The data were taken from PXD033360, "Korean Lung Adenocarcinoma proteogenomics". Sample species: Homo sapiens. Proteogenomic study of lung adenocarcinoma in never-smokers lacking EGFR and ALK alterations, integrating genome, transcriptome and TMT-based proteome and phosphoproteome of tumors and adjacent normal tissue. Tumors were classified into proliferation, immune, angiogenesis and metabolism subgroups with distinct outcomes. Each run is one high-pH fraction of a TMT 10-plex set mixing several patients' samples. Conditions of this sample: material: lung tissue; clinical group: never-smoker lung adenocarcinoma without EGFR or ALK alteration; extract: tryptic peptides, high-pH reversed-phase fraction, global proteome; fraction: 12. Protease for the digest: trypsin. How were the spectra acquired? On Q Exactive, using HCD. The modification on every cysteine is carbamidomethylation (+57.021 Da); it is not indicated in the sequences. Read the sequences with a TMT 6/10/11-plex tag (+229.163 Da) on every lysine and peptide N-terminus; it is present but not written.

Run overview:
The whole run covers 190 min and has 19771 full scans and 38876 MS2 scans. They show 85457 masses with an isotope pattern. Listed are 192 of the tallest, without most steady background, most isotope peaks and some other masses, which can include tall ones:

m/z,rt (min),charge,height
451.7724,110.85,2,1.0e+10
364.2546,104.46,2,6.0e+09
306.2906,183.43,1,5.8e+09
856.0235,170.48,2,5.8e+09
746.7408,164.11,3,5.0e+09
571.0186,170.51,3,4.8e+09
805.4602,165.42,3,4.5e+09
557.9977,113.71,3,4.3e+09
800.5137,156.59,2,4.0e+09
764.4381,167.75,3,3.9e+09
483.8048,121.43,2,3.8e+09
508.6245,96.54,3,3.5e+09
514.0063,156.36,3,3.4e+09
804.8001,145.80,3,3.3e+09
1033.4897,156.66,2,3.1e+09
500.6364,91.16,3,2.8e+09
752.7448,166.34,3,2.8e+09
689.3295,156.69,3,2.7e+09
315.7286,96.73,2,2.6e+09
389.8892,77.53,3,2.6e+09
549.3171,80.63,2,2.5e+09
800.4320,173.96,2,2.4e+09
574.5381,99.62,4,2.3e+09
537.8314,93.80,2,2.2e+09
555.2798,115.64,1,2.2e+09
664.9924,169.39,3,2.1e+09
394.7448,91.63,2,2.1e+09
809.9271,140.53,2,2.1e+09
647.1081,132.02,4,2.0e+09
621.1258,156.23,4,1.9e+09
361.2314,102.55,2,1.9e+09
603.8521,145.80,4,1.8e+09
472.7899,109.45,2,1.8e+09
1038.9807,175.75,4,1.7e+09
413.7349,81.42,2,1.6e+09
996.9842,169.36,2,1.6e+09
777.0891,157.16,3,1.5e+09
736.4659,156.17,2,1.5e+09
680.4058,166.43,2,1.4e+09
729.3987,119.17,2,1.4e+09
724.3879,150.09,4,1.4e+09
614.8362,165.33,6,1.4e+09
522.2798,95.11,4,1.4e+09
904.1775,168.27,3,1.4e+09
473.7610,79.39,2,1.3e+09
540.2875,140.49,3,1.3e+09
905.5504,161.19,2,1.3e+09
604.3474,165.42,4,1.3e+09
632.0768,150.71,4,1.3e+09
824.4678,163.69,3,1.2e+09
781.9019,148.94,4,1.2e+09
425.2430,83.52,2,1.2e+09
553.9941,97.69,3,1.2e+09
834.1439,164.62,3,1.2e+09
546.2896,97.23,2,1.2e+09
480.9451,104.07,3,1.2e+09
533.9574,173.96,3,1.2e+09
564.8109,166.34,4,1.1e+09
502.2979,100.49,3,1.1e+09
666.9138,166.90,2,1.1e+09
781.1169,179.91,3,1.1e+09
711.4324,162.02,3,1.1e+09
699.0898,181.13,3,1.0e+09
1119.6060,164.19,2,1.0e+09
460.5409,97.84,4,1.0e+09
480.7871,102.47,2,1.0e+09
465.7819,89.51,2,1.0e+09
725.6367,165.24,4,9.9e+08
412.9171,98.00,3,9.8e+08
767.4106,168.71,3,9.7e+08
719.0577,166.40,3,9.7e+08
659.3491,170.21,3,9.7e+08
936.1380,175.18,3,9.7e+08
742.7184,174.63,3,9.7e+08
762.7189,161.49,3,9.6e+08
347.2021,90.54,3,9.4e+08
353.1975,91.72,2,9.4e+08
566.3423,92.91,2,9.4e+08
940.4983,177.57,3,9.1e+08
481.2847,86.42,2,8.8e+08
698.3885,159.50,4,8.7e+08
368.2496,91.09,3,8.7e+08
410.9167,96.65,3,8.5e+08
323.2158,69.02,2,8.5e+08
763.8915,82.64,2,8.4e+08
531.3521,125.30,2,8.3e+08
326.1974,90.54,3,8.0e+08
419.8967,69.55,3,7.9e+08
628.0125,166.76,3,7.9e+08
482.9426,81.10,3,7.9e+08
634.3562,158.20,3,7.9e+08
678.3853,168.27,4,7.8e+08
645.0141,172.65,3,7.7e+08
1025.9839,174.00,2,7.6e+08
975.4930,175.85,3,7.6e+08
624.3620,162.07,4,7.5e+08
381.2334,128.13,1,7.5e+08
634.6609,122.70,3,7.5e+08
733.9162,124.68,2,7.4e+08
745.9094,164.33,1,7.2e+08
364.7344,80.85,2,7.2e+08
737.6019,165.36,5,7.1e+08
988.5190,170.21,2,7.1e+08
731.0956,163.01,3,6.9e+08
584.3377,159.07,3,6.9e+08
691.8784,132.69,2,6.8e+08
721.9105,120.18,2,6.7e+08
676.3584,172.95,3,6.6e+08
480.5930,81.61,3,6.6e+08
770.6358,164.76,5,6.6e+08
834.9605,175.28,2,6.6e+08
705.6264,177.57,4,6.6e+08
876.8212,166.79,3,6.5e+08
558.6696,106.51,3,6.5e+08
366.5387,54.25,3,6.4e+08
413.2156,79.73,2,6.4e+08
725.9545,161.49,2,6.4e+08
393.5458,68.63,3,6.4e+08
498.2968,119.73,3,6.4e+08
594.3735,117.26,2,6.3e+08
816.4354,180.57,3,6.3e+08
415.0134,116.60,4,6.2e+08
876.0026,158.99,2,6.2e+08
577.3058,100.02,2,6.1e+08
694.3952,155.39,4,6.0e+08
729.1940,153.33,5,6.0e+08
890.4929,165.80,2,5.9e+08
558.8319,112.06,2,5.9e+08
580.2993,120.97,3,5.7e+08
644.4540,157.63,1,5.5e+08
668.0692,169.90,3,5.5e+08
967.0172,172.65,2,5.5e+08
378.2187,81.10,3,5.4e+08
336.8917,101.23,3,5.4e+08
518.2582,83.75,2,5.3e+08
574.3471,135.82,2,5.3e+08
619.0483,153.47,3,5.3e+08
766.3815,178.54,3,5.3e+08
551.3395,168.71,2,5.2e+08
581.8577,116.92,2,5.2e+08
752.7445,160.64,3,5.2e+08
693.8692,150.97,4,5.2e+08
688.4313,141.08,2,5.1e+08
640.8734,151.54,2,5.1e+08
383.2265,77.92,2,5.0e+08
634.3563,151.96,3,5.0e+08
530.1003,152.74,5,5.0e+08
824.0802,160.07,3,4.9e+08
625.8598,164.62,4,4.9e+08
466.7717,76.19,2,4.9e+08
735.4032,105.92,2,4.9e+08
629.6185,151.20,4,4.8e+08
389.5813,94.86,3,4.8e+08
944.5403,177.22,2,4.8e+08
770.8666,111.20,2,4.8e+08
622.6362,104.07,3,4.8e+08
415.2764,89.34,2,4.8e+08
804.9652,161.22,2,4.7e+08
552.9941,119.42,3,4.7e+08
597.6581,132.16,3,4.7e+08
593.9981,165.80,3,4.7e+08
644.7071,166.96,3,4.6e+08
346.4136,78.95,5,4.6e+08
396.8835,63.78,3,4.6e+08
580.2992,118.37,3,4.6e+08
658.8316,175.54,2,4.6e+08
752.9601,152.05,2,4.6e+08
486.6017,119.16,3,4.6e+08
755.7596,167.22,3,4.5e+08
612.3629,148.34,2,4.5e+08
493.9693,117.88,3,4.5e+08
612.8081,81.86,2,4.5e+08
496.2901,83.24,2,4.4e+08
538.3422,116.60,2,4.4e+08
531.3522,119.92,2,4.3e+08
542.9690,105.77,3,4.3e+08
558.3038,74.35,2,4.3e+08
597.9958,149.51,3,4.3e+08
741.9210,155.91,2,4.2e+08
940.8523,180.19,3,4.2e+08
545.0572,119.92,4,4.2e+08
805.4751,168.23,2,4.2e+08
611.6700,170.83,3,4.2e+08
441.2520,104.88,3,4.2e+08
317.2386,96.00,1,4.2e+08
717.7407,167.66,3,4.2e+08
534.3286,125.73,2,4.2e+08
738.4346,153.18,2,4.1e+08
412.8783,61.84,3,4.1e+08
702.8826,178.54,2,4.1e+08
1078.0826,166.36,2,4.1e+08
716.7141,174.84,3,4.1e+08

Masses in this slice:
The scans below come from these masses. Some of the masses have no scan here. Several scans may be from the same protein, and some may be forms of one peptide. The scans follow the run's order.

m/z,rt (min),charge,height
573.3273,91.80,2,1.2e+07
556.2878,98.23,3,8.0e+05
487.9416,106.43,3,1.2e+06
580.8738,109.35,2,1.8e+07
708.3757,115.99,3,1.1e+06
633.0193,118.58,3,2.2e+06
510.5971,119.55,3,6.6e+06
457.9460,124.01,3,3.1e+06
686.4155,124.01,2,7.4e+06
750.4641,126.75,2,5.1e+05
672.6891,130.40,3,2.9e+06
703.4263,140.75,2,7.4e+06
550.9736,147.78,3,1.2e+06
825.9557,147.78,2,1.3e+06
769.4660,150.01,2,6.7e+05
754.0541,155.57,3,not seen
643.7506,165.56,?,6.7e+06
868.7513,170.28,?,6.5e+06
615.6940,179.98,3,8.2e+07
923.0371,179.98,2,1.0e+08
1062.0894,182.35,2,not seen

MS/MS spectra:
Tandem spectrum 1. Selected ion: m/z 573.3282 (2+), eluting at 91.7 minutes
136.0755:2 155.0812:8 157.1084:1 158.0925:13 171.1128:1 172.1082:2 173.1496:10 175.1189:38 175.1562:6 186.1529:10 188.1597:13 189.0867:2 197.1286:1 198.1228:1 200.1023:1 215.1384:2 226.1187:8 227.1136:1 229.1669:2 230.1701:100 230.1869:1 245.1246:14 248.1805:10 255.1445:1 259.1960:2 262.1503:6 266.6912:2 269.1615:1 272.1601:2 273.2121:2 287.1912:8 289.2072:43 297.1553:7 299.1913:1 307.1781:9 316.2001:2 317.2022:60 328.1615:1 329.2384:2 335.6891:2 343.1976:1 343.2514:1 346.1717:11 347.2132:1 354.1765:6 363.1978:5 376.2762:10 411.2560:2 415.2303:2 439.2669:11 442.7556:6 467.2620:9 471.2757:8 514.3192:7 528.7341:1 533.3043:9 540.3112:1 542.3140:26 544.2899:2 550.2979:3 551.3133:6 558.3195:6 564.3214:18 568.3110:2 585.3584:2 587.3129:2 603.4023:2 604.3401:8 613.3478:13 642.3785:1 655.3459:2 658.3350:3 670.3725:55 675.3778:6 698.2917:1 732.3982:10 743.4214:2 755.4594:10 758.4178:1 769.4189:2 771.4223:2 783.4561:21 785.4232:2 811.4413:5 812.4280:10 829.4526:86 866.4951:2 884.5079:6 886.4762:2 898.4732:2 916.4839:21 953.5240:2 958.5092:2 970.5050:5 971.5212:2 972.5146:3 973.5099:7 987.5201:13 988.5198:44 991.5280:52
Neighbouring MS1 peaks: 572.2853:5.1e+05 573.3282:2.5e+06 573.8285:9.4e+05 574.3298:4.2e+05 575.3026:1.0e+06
Ion assignments: 155.08 (int(PG)) | 157.11 (y1-H2O) | 158.09 (y1-NH3) | 171.11 (int(GL)) | 175.12 (y1) | 189.09 (int(TS)) | 197.13 (int(LT-H2O)) | 200.10 (int(GAA)) | 215.14 (int(LT)) | 226.12 (int(PGA)) | 230.17 (intact tag) | 245.12 (y2-NH3) | 262.15 (y2) | 272.16 (int(GLT)) | 289.21 (a1) | 297.16 (int(PGAA)) | 317.20 (b1) | 343.20 (int(AGLT)) | 346.17 (y3-NH3) | 354.18 (int(PGAAG)) | 363.20 (y3) | 415.23 (y9 2+) | 467.26 (int(PGAAGL)) | 471.28 (b3) | 514.32 (a4) | 533.30 (y5) | 542.31 (b4) | 564.32 (precursor-H2O 2+) | 585.36 (a5) | 587.31 (y6-NH3) | 604.34 (y6) | 613.35 (b5) | 642.38 (a6) | 670.37 (b6) | 675.38 (y7) | 732.40 (y8) | 755.46 (a7) | 783.46 (b7) | 811.44 (y9-H2O) | 812.43 (y9-NH3) | 829.45 (y9) | 866.50 (b8-H2O) | 884.51 (b8) | 953.52 (b9-H2O)
Likeliest peptide: SPGAAGLTSR
Certainty: 0.99
Could also be: -

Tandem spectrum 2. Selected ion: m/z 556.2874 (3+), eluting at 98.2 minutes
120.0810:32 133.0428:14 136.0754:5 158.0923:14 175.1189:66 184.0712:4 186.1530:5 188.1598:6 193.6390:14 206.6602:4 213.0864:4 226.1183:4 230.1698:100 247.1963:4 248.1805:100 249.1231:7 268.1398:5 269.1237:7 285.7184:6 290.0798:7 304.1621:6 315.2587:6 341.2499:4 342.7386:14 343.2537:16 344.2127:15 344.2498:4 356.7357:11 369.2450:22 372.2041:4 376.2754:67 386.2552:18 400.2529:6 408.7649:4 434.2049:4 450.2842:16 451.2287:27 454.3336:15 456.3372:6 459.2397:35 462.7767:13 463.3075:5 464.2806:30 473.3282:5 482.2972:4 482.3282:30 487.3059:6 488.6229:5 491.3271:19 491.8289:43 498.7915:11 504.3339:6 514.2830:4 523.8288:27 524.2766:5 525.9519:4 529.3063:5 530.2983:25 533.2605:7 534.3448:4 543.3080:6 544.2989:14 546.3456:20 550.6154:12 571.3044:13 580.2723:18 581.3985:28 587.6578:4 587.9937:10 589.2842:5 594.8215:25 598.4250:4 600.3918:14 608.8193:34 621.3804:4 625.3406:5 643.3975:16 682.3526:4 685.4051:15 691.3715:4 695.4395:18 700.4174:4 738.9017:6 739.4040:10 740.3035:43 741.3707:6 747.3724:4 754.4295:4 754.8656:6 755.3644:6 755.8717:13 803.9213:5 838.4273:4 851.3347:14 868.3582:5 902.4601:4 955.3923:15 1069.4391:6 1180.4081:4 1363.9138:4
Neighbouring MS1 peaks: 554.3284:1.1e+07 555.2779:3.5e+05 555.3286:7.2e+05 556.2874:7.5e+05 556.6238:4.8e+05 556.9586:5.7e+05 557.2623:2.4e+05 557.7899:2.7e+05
Ion assignments: 120.08 (imm F) | 133.04 (imm C(cam)) | 158.09 (y1-NH3) | 175.12 (y1) | 193.64 (b1 2+) | 226.12 (y3 2+) | 230.17 (intact tag) | 304.16 (y2) | 356.74 (b4 2+) | 400.25 (b5 2+) | 434.20 (y3-NH3) | 451.23 (y3) | 464.28 (b6 2+) | 482.33 (b2-NH3) | 544.30 (b7 2+) | 550.62 (precursor-NH3 3+) | 580.27 (y4) | 581.40 (b3-NH3) | 598.43 (b3) | 608.82 (b8 2+) | 682.35 (b9 2+) | 695.44 (b4-NH3) | 740.30 (y5) | 851.33 (y6-NH3) | 868.36 (y6) | 955.39 (y7) | 1069.44 (y8)
Likeliest peptide: RLVNSQCEFER
Certainty: 0.99
Could also be: -

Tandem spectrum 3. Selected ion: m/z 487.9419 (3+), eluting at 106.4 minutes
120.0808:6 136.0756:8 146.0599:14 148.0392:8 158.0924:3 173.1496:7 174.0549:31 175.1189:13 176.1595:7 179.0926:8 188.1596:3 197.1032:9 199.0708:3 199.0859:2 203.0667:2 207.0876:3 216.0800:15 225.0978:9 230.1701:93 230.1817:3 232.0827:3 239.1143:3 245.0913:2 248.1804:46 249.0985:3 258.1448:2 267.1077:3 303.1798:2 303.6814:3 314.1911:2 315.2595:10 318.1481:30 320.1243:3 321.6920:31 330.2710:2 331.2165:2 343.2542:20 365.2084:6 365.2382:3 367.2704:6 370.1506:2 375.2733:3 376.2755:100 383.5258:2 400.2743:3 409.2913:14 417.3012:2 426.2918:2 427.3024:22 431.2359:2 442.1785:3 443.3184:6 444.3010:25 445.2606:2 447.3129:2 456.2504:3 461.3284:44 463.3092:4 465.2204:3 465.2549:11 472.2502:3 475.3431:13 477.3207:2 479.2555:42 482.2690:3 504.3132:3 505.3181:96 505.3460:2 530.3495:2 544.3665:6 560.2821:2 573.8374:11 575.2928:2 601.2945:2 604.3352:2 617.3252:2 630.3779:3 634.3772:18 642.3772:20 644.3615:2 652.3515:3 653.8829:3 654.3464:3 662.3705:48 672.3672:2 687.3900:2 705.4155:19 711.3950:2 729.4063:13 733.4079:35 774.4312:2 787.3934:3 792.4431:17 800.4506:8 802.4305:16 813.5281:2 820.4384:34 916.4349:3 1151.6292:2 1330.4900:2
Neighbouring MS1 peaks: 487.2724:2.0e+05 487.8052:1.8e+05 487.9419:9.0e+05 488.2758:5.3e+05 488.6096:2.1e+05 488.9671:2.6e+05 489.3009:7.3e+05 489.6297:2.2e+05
Ion assignments: 197.10 (int(SH-CO)) | 207.09 (int(SH-H2O)) | 225.10 (int(SH)) | 230.17 (intact tag) | 239.11 (int(HE-CO)) | 249.10 (int(HE-H2O)) | 267.11 (int(HE)) | 315.26 (a1) | 320.12 (int(TW[Dioxidation])) | 321.69 (y3 2+) | 343.25 (b1) | 365.21 (y4 2+) | 376.28 (y1) | 426.29 (b2-H2O) | 444.30 (b2) | 479.26 (b6 2+) | 482.27 (precursor-NH3 3+) | 505.32 (y2) | 560.28 (y7 2+) | 634.38 (a3) | 642.38 (y3) | 644.36 (b3-H2O) | 662.37 (b3) | 705.42 (a4) | 711.40 (y4-H2O) | 729.41 (y4) | 733.41 (b4) | 792.44 (a5) | 800.45 (y5) | 802.43 (b5-H2O) | 820.44 (b5)
Likeliest peptide: LTW[Dioxidation]ASHEK
Certainty: 0.90
Could also be: -

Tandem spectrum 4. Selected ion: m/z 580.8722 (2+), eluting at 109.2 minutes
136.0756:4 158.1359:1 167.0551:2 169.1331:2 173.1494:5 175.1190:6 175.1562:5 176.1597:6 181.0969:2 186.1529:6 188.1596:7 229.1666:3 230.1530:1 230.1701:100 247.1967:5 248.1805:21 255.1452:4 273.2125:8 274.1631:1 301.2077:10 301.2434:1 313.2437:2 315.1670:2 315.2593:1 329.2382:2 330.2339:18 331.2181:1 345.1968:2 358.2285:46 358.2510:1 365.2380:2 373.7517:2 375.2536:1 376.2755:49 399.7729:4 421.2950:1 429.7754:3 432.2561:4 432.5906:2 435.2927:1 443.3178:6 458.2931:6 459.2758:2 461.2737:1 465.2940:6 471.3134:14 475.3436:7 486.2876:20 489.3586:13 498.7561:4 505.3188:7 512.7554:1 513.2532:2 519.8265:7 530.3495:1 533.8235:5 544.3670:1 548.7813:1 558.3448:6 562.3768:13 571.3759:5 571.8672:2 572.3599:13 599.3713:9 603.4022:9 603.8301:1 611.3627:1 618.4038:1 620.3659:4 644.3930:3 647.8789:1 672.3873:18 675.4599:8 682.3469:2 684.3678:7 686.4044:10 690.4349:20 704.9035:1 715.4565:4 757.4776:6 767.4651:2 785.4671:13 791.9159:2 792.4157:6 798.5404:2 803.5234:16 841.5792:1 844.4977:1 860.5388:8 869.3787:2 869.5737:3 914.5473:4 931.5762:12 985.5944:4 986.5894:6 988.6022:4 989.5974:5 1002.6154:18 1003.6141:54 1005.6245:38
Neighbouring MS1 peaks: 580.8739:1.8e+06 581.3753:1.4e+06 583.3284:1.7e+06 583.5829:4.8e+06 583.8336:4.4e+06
Ion assignments: 230.17 (intact tag) | 273.21 (a1) | 301.21 (b1) | 330.23 (a2) | 358.23 (b2) | 376.28 (y1) | 458.29 (a3) | 475.34 (y2) | 486.29 (b3) | 544.37 (y3-H2O) | 562.38 (y3) | 571.38 (a4) | 571.87 (precursor-H2O 2+) | 572.36 (precursor-NH3 2+) | 599.37 (b4) | 675.46 (y4) | 686.40 (b5) | 757.48 (a6) | 767.47 (b6-H2O) | 785.47 (b6) | 803.52 (y5) | 860.54 (y6)
Likeliest peptide: AGQLSVK
Certainty: 0.99
Could also be: -

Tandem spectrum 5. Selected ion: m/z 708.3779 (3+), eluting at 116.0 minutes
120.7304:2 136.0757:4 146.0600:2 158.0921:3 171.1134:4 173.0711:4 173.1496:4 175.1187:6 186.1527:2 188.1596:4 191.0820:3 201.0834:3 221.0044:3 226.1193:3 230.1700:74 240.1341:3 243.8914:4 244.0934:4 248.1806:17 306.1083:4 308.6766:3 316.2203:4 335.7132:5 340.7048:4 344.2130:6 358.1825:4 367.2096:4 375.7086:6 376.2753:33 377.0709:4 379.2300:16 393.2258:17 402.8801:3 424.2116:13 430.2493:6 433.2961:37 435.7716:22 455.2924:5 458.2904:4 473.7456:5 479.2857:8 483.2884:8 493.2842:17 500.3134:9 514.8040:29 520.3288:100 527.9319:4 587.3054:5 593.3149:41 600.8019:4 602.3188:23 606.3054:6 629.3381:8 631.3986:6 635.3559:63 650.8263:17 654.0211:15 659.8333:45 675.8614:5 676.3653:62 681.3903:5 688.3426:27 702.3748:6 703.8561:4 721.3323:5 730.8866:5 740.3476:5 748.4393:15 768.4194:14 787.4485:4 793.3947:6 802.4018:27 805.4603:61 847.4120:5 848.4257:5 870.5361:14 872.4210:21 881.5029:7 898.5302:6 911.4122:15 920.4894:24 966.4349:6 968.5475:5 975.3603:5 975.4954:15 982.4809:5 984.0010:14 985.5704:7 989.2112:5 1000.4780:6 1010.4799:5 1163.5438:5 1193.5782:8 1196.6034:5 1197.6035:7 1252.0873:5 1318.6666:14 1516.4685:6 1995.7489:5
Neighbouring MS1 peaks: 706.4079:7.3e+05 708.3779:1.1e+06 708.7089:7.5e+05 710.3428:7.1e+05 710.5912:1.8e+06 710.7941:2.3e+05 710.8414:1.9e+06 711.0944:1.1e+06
Ion assignments: 171.11 (int(GL)) | 230.17 (intact tag) | 306.11 (int(SW[Dioxidation])) | 316.22 (a1) | 340.70 (b4-H2O 2+) | 344.21 (b1) | 376.28 (y1) | 393.23 (b5 2+) | 433.30 (y2) | 483.29 (b2-NH3) | 493.28 (b7 2+) | 500.31 (b2) | 520.33 (y3) | 593.31 (b8-H2O 2+) | 602.32 (b8 2+) | 635.36 (y4) | 650.83 (b9-H2O 2+) | 659.83 (b9 2+) | 681.39 (b4-NH3) | 688.34 (b10 2+) | 702.37 (precursor-H2O 3+) | 748.44 (y5) | 768.42 (b5-NH3) | 787.45 (y6-H2O) | 793.39 (b12-H2O 2+) | 802.40 (b12 2+) | 805.46 (y6) | 870.54 (a6) | 881.50 (b6-NH3) | 898.53 (b6) | 920.49 (y7) | 985.57 (b7) | 1318.67 (b9)
Likeliest peptide: NRPTSISW[Dioxidation]DGLDSGK
Certainty: 0.90
Could also be: -

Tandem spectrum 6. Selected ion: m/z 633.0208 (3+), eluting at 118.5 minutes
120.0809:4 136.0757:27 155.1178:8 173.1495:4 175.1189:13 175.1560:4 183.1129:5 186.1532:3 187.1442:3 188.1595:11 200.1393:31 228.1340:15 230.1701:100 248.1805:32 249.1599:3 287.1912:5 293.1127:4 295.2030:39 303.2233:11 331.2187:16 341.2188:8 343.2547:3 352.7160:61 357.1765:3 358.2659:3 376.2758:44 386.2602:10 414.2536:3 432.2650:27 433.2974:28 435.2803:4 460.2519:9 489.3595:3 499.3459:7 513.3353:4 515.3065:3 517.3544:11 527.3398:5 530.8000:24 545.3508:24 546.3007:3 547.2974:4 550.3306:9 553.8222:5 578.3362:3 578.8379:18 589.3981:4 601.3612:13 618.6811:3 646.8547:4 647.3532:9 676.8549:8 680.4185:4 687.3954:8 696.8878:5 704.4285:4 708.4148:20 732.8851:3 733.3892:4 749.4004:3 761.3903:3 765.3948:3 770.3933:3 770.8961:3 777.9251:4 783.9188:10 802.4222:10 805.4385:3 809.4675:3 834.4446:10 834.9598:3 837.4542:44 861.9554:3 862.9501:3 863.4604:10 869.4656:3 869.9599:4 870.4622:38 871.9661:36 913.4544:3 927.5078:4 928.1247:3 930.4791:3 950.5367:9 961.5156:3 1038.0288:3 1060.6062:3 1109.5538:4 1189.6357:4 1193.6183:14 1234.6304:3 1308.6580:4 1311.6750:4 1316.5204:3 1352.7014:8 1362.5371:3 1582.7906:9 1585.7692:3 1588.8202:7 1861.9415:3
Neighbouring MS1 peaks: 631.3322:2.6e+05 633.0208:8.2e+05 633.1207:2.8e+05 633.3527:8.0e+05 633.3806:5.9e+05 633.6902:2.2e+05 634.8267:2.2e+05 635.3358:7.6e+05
Ion assignments: 136.08 (imm Y) | 230.17 (intact tag) | 293.11 (int(YE)) | 295.20 (y3 2+) | 303.22 (a1) | 331.22 (b1) | 352.72 (y4 2+) | 357.18 (int(IQD)) | 358.27 (y1-H2O) | 376.28 (y1) | 414.25 (b2-H2O) | 432.27 (b2) | 433.30 (y2) | 517.35 (a3) | 527.34 (b3-H2O) | 530.80 (y7 2+) | 545.35 (b3) | 589.40 (y3) | 676.85 (y9 2+) | 680.42 (a4) | 687.40 (y4-NH3) | 704.43 (y4) | 708.41 (b4) | 732.89 (b10 2+) | 733.39 (y10 2+) | 761.39 (b11 2+) | 783.92 (y11 2+) | 802.42 (y5-NH3) | 837.45 (b5) | 930.48 (y6-NH3) | 950.54 (b6) | 1060.61 (y7) | 1189.64 (y8) | 1193.62 (b8) | 1308.66 (b9) | 1352.70 (y9)
Likeliest peptide: TTIYEIQDDRGK
Certainty: 0.99
Could also be: -

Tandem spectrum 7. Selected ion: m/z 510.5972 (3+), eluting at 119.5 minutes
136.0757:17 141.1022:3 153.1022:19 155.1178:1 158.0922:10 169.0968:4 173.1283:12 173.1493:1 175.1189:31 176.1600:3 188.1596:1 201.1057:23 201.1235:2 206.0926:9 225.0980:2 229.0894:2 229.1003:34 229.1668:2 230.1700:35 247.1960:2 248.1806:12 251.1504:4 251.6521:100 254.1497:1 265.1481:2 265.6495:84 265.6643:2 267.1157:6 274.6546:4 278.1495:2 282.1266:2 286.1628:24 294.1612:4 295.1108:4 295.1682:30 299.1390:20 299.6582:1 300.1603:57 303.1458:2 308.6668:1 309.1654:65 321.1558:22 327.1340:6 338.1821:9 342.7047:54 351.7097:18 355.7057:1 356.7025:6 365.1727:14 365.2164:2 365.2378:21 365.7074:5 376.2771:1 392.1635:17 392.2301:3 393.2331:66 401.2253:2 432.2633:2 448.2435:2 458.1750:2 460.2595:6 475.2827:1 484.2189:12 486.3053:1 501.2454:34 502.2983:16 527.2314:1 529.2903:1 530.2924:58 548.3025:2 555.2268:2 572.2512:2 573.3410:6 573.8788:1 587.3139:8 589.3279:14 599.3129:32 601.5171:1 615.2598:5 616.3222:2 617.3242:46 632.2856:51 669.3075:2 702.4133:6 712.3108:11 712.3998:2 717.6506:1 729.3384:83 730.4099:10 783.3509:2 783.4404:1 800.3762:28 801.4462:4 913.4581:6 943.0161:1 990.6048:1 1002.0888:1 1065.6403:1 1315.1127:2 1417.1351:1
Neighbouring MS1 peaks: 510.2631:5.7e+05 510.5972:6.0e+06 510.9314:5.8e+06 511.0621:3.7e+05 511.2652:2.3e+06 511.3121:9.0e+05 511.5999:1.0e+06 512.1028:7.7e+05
Ion assignments: 136.08 (imm Y) | 141.10 (int(AP-CO)) | 158.09 (y1-NH3) | 169.10 (int(AP)) | 173.13 (int(SL-CO)) | 175.12 (y1) | 201.11 (int(PM-CO)) | 201.12 (int(SL)) | 225.10 (int(HS)) | 229.10 (int(PM)) | 230.17 (intact tag) | 265.65 (b2 2+) | 267.12 (int(MY-CO)) | 295.11 (int(MY)) | 299.14 (int(YY-CO)) | 300.16 (b3-H2O 2+) | 309.17 (b3 2+) | 321.16 (y2-NH3) | 327.13 (int(YY)) | 338.18 (y2) | 356.70 (b4-H2O 2+) | 365.17 (y5 2+) | 365.24 (a1) | 365.71 (b4 2+) | 392.16 (int(PMY)) | 393.23 (b1) | 401.23 (b5 2+) | 458.18 (int(MYY)) | 484.22 (y3-NH3) | 501.25 (y3) | 502.30 (a2) | 530.29 (b2) | 555.23 (int(PMYY)) | 589.33 (a3) | 599.31 (b3-H2O) | 615.26 (y4-NH3) | 617.32 (b3) | 632.29 (y4) | 702.41 (a4) | 712.31 (y5-NH3) | 712.40 (b4-H2O) | 729.34 (y5) | 730.41 (b4) | 783.35 (y6-NH3) | 783.44 (b5-H2O) | 800.38 (y6) | 801.45 (b5) | 913.46 (y7)
Likeliest peptide: YHSLAPMYYR
Certainty: 0.99
Could also be: -

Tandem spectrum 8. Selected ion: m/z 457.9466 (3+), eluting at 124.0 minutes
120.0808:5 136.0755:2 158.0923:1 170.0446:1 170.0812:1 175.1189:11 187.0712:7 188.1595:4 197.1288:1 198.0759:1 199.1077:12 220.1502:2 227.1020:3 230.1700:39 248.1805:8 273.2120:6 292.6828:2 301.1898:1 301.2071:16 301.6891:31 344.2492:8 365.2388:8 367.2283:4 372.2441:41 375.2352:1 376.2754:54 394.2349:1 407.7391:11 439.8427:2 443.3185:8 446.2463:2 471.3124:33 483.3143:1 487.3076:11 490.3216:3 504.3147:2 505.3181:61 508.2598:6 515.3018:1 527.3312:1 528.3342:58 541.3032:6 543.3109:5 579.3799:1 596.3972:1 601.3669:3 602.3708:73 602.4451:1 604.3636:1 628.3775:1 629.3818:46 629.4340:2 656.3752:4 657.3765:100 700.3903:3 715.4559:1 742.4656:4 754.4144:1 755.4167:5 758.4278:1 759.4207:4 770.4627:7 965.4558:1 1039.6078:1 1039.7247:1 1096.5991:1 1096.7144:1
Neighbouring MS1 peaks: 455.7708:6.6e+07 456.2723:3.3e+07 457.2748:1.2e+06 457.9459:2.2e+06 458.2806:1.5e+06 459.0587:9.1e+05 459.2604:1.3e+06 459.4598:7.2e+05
Ion assignments: 187.07 (int(GE)) | 199.11 (int(PE-CO)) | 227.10 (int(PE)) | 230.17 (intact tag) | 273.21 (a1) | 292.68 (y3-H2O 2+) | 301.21 (b1) | 301.69 (y3 2+) | 344.25 (a2) | 372.24 (b2) | 376.28 (y1) | 443.32 (a3) | 471.31 (b3) | 487.31 (y2-H2O) | 505.32 (y2) | 528.33 (b4) | 602.37 (y3) | 629.38 (a5) | 657.38 (b5) | 715.46 (y4) | 742.47 (a6) | 770.46 (b6)
Likeliest peptide: AAVGELPEK
Certainty: 0.99
Could also be: -

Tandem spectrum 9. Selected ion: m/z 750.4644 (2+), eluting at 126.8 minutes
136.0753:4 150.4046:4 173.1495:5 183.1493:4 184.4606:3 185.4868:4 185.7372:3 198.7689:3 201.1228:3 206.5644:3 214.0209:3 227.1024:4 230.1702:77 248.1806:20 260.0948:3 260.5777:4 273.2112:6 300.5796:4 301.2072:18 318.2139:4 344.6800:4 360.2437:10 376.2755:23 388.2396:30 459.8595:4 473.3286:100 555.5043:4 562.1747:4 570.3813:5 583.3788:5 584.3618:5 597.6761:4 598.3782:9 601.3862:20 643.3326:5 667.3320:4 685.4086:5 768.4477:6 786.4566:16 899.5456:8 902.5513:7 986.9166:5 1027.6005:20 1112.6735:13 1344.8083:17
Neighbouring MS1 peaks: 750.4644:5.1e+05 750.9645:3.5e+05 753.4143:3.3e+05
Ion assignments: 201.12 (int(IS)) | 230.17 (intact tag) | 273.21 (a1) | 301.21 (b1) | 360.24 (a2) | 376.28 (y1) | 388.24 (b2) | 473.33 (y2) | 570.38 (a4) | 583.38 (y3-H2O) | 584.36 (y3-NH3) | 598.38 (b4) | 601.39 (y3) | 685.41 (b5) | 768.45 (b6-H2O) | 786.46 (b6) | 899.55 (b7) | 902.55 (y6) | 1027.60 (b8)
Likeliest peptide: ASPISTIQPK
Certainty: 0.99
Could also be: -

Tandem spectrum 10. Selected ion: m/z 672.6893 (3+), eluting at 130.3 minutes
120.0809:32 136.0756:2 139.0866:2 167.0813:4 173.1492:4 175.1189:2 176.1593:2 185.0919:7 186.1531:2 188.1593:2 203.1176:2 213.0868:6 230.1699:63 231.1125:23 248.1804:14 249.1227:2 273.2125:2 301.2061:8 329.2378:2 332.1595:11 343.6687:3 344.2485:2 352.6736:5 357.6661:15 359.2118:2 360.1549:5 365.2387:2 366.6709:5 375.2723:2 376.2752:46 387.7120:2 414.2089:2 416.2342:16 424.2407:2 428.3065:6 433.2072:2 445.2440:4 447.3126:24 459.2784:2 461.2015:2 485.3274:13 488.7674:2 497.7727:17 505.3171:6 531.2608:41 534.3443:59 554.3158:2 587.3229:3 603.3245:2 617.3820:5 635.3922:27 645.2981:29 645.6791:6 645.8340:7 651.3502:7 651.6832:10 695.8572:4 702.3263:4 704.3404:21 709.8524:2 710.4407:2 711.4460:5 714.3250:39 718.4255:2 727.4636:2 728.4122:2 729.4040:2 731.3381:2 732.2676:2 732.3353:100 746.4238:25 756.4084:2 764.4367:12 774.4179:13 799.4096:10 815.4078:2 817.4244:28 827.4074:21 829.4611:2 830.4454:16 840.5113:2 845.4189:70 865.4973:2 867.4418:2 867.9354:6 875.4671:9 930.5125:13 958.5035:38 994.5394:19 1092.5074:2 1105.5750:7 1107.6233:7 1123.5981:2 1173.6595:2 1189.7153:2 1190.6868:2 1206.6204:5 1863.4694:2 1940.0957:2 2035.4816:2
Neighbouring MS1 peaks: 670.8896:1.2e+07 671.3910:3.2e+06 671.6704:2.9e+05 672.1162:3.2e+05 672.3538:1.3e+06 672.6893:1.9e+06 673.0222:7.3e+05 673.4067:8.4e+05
Ion assignments: 120.08 (imm F) | 230.17 (intact tag) | 273.21 (a1) | 301.21 (b1) | 376.28 (y1) | 416.23 (b2) | 447.31 (y2) | 531.26 (b3) | 534.34 (y3) | 617.38 (y4-H2O) | 635.39 (y4) | 645.30 (b4) | 651.35 (precursor-CH4SO 3+) | 651.68 (precursor-CH4SO 3+ M+1) | 704.34 (a5) | 714.33 (b5-H2O) | 732.34 (b5) | 746.42 (y5-H2O) | 764.44 (y5) | 817.42 (a6) | 827.41 (b6-H2O) | 845.42 (b6) | 930.51 (a7) | 958.50 (b7) | 994.54 (y7-CH4SO) | 1105.58 (b8) | 1107.62 (y8-CH4SO)
Likeliest peptide: ADDNSLLFM[Oxidation]ETSAK
Certainty: 0.90
Could also be: -

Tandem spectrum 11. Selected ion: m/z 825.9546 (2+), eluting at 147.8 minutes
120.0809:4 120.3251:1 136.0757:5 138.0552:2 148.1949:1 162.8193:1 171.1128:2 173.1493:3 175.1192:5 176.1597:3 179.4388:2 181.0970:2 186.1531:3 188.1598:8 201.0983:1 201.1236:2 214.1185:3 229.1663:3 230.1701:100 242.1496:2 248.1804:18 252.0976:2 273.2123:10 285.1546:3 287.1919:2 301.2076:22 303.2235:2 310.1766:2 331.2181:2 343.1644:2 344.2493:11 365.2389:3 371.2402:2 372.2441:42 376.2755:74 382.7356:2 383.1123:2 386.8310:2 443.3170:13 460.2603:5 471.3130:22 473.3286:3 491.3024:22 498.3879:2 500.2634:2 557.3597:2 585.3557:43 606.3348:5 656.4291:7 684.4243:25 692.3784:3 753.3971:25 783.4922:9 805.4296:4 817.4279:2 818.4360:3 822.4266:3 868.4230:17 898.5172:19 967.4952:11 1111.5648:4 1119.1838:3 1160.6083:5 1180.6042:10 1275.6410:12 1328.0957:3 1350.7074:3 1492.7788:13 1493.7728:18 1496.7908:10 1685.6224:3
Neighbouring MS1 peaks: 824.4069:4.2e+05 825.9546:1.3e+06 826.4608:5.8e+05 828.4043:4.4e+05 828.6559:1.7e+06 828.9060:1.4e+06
Ion assignments: 120.08 (imm F) | 171.11 (int(AV)) | 214.12 (int(VN)) | 230.17 (intact tag) | 273.21 (a1) | 285.15 (int(AVN)) | 301.21 (b1) | 344.25 (a2) | 372.24 (b2) | 376.28 (y1) | 443.32 (a3) | 471.31 (b3) | 491.30 (y2) | 557.36 (a4) | 585.36 (b4) | 606.33 (y3) | 656.43 (a5) | 684.42 (b5) | 753.40 (y4) | 783.49 (b6) | 868.42 (y5) | 898.52 (b7) | 967.50 (y6) | 1160.61 (b9) | 1180.60 (y8) | 1275.64 (b10) | 1350.71 (y10)
Likeliest peptide: AAVNVVDFDDK
Certainty: 0.99
Could also be: -

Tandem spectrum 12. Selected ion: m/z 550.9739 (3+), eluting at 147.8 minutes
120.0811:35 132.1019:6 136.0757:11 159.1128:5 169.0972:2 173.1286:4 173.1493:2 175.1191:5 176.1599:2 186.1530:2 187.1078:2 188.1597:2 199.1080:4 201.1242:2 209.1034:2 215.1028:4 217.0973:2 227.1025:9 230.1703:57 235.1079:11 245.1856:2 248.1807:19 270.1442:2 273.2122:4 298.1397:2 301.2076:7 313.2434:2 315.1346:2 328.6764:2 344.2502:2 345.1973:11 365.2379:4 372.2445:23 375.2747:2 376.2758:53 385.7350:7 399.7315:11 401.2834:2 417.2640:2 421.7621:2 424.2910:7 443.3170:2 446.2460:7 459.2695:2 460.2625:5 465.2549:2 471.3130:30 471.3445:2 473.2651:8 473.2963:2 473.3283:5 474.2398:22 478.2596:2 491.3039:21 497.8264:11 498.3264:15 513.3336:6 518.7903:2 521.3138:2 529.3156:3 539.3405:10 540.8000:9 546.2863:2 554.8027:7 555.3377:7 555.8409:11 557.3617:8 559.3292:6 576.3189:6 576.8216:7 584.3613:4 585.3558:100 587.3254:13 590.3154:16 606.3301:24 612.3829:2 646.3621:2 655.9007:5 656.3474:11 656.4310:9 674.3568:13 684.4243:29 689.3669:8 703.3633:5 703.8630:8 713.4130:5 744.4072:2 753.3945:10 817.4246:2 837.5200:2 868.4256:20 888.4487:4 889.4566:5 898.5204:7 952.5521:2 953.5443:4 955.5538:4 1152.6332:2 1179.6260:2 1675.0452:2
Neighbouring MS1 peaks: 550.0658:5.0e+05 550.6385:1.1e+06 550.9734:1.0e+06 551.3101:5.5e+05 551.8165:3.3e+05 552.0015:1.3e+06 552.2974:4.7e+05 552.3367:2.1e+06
Same neutral mass as scan 11, in a different charge state and at about the same time. Recurring here: scan 11's b4, b5, b7, y1, y2, y3, y4 and y5.
Ion assignments: 120.08 (imm F) | 187.11 (int(VD-CO)) | 215.10 (int(VD)) | 230.17 (intact tag) | 273.21 (a1) | 301.21 (b1) | 344.25 (a2) | 372.24 (b2) | 376.28 (y1) | 443.32 (a3) | 471.31 (b3) | 473.30 (y2-H2O) | 491.30 (y2) | 557.36 (a4) | 585.36 (b4) | 606.33 (y3) | 656.43 (a5) | 684.42 (b5) | 753.39 (y4) | 868.43 (y5) | 898.52 (b7)
Likeliest peptide: AAVNVVDFDDK
Certainty: 0.99
Could also be: -

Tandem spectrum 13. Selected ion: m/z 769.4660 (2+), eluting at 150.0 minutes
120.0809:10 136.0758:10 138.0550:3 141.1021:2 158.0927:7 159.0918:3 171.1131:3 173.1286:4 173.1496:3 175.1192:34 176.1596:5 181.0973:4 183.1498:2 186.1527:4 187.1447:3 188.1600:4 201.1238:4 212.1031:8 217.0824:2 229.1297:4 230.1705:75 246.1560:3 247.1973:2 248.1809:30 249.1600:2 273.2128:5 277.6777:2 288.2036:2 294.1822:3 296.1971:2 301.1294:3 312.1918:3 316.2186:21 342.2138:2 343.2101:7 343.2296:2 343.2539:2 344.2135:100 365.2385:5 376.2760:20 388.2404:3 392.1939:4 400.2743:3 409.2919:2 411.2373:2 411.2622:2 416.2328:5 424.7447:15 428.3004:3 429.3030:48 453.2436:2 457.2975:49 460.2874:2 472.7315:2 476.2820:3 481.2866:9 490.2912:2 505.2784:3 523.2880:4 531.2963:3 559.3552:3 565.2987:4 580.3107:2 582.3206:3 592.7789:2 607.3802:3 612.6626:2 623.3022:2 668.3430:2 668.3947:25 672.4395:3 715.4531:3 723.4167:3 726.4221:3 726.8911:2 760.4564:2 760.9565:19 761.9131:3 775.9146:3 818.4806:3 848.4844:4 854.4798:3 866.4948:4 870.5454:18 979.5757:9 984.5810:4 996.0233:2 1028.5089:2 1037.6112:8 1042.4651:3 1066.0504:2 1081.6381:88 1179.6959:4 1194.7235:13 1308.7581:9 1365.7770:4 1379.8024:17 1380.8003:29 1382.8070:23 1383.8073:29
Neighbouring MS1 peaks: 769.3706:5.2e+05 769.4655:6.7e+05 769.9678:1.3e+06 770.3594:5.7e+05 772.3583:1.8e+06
Ion assignments: 158.09 (y1-NH3) | 173.13 (int(VT-CO)) | 175.12 (y1) | 201.12 (int(VT)) | 212.10 (int(PN)) | 229.13 (y2-NH3) | 230.17 (intact tag) | 246.16 (y2) | 294.18 (int(PTL-H2O)) | 312.19 (int(PTL)) | 316.22 (a1) | 342.21 (y3-NH3) | 344.21 (b1) | 411.26 (int(PTLV)) | 429.30 (a2) | 457.30 (b2) | 460.29 (y4) | 523.29 (int(PNPTL)) | 559.36 (y5) | 668.39 (b4) | 672.44 (y6) | 760.46 (precursor-H2O 2+) | 760.96 (precursor-NH3 2+) | 848.48 (b6-H2O) | 866.49 (b6) | 870.55 (y8) | 979.58 (b7) | 984.58 (y9) | 1081.64 (y10) | 1179.70 (b9) | 1194.72 (y11)
Likeliest peptide: NLPNPTLVTIAR
Certainty: 0.99
Could also be: -

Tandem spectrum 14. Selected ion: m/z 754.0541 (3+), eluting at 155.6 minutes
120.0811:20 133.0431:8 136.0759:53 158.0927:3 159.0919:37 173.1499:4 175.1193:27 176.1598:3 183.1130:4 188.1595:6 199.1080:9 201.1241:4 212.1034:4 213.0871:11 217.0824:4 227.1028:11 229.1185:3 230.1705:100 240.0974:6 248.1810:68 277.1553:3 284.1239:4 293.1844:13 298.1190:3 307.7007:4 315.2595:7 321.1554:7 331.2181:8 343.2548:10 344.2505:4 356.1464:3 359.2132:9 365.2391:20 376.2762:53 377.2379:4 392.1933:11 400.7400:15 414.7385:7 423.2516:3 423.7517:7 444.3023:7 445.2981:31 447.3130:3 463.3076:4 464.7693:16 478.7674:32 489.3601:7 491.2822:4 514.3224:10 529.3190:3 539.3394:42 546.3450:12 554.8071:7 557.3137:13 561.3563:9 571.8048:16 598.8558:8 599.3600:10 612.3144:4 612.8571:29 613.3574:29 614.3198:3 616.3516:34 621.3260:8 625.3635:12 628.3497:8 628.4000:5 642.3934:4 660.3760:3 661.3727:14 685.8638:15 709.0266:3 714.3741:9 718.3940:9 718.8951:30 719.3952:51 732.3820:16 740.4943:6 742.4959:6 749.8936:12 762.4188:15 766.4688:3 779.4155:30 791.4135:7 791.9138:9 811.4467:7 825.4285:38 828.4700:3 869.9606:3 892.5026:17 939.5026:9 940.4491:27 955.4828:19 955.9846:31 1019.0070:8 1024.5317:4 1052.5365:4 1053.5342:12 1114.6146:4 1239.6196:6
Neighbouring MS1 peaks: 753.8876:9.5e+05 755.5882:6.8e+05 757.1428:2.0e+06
Ion assignments: 133.04 (imm C(cam)) | 136.08 (imm Y) | 230.17 (intact tag) | 315.26 (a1) | 343.25 (b1) | 356.15 (int(PEE)) | 376.28 (y1) | 444.30 (b2) | 539.34 (y2) | 616.35 (b4) | 732.38 (y10-H2O 2+) | 766.47 (y4) | 779.42 (b5) | 892.50 (b6) | 1024.53 (a7) | 1052.54 (b7)
Likeliest peptide: ITGDYLCSPEENIYK
Certainty: 0.85
Could also be: something unlisted, 0.15

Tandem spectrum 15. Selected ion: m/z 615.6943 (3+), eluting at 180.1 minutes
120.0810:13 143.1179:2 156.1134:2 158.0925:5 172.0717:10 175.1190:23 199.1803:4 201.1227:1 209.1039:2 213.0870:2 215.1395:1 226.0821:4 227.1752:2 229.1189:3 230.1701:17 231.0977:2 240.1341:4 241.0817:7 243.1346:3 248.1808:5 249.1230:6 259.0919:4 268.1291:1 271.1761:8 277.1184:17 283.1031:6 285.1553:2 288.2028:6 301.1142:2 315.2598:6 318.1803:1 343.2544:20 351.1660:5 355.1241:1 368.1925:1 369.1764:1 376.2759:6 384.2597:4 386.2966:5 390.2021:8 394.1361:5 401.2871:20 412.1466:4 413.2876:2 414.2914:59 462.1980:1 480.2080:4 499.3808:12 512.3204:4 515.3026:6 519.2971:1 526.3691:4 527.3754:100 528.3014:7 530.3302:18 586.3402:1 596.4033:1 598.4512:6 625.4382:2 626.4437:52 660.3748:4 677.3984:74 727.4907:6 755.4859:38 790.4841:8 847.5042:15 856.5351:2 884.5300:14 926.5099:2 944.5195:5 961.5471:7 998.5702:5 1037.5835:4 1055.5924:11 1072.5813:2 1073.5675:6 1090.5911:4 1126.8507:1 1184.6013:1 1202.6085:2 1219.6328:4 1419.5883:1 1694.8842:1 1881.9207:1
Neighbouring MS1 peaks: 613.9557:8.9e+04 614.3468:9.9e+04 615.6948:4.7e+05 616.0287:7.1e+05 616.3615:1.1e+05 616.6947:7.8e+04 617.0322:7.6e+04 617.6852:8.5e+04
Ion assignments: 120.08 (imm F) | 158.09 (y1-NH3) | 172.07 (int(NG)) | 175.12 (y1) | 199.18 (int(LL-CO)) | 201.12 (int(VE-CO)) | 215.14 (int(EL-CO)) | 227.18 (int(LL)) | 229.12 (int(VE)) | 230.17 (intact tag) | 231.10 (int(EE-CO)) | 241.08 (int(EE-H2O)) | 243.13 (int(EL)) | 249.12 (int(FE-CO)) | 259.09 (int(EE)) | 271.18 (y2-NH3) | 277.12 (int(FE)) | 283.10 (int(ENG-H2O)) | 285.16 (int(NGI)) | 288.20 (y2) | 301.11 (int(ENG)) | 315.26 (a1) | 318.18 (int(GIF)) | 343.25 (b1) | 384.26 (y3-NH3) | 386.30 (a2) | 390.20 (int(IFE)) | 401.29 (y3) | 414.29 (b2) | 499.38 (a3) | 512.32 (y4-H2O) | 527.38 (b3) | 530.33 (y4) | 598.45 (a4) | 626.44 (b4) | 660.37 (y5-NH3) | 677.40 (y5) | 727.49 (a5) | 755.49 (b5) | 790.48 (y6) | 847.50 (y7) | 856.54 (a6) | 884.53 (b6) | 944.52 (y8-NH3) | 961.55 (y8) | 998.57 (b7) | 1037.58 (b8-H2O) | 1055.59 (b8) | 1072.58 (y9-H2O) | 1073.57 (y9-NH3) | 1090.59 (y9) | 1202.61 (y10-NH3) | 1219.63 (y10)
Likeliest peptide: LALVEENGIFELLR
Certainty: 0.99
Could also be: -

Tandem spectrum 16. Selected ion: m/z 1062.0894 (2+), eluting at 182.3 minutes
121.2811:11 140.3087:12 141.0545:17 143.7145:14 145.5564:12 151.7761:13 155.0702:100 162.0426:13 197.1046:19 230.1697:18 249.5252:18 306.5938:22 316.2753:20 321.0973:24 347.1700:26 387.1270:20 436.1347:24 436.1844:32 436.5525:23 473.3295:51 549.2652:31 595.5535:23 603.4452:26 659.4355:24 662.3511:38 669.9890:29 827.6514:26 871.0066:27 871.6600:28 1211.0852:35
Ion assignments: -
Likeliest peptide: unidentified

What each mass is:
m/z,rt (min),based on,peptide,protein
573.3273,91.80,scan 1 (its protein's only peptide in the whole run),SPGAAGLTSR,HS1BP3 (rests on one peptide)
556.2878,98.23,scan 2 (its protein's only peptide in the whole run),RLVNSQCEFER,BRD7 (rests on one peptide)
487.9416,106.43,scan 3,LTW[Dioxidation]ASHEK,S100A9
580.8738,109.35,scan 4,AGQLSVK,C8G
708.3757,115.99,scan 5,NRPTSISW[Dioxidation]DGLDSGK,PEBP1
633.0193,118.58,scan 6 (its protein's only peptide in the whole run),TTIYEIQDDRGK,IFI16 (rests on one peptide)
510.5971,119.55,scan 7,YHSLAPMYYR,RAB5A (or a close relative)
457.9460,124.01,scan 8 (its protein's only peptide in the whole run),AAVGELPEK,CLEC4M (or a close relative) (rests on one peptide)
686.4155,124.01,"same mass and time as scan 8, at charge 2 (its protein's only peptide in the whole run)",AAVGELPEK,CLEC4M (or a close relative) (rests on one peptide)
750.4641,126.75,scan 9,ASPISTIQPK,C8G
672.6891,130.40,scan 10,ADDNSLLFM[Oxidation]ETSAK,RAB5A (or a close relative)
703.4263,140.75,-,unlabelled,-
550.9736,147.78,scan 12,AAVNVVDFDDK,FBXW11 (or a close relative)
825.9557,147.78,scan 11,AAVNVVDFDDK,FBXW11 (or a close relative)
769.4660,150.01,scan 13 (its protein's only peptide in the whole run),NLPNPTLVTIAR,C5orf22 (rests on one peptide)
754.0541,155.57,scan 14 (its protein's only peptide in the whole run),ITGDYLCSPEENIYK,UNC119 (rests on one peptide)
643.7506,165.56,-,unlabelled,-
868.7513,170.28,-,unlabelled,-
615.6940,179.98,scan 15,LALVEENGIFELLR,PKP3
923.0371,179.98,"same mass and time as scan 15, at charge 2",LALVEENGIFELLR,PKP3
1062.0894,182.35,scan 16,unlabelled,-

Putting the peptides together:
- Scans 4 and 9: 2 peptides of Complement component C8 gamma chain (C8G, P07360). These scans cover residues 30-39 and 143-149 of its 202 residues.
- Scans 7 and 10: 2 peptides of Ras-related protein Rab-5A (RAB5A, P20339). These scans cover residues 82-91 and 152-165 of its 215 residues. Each could also come from a close relative.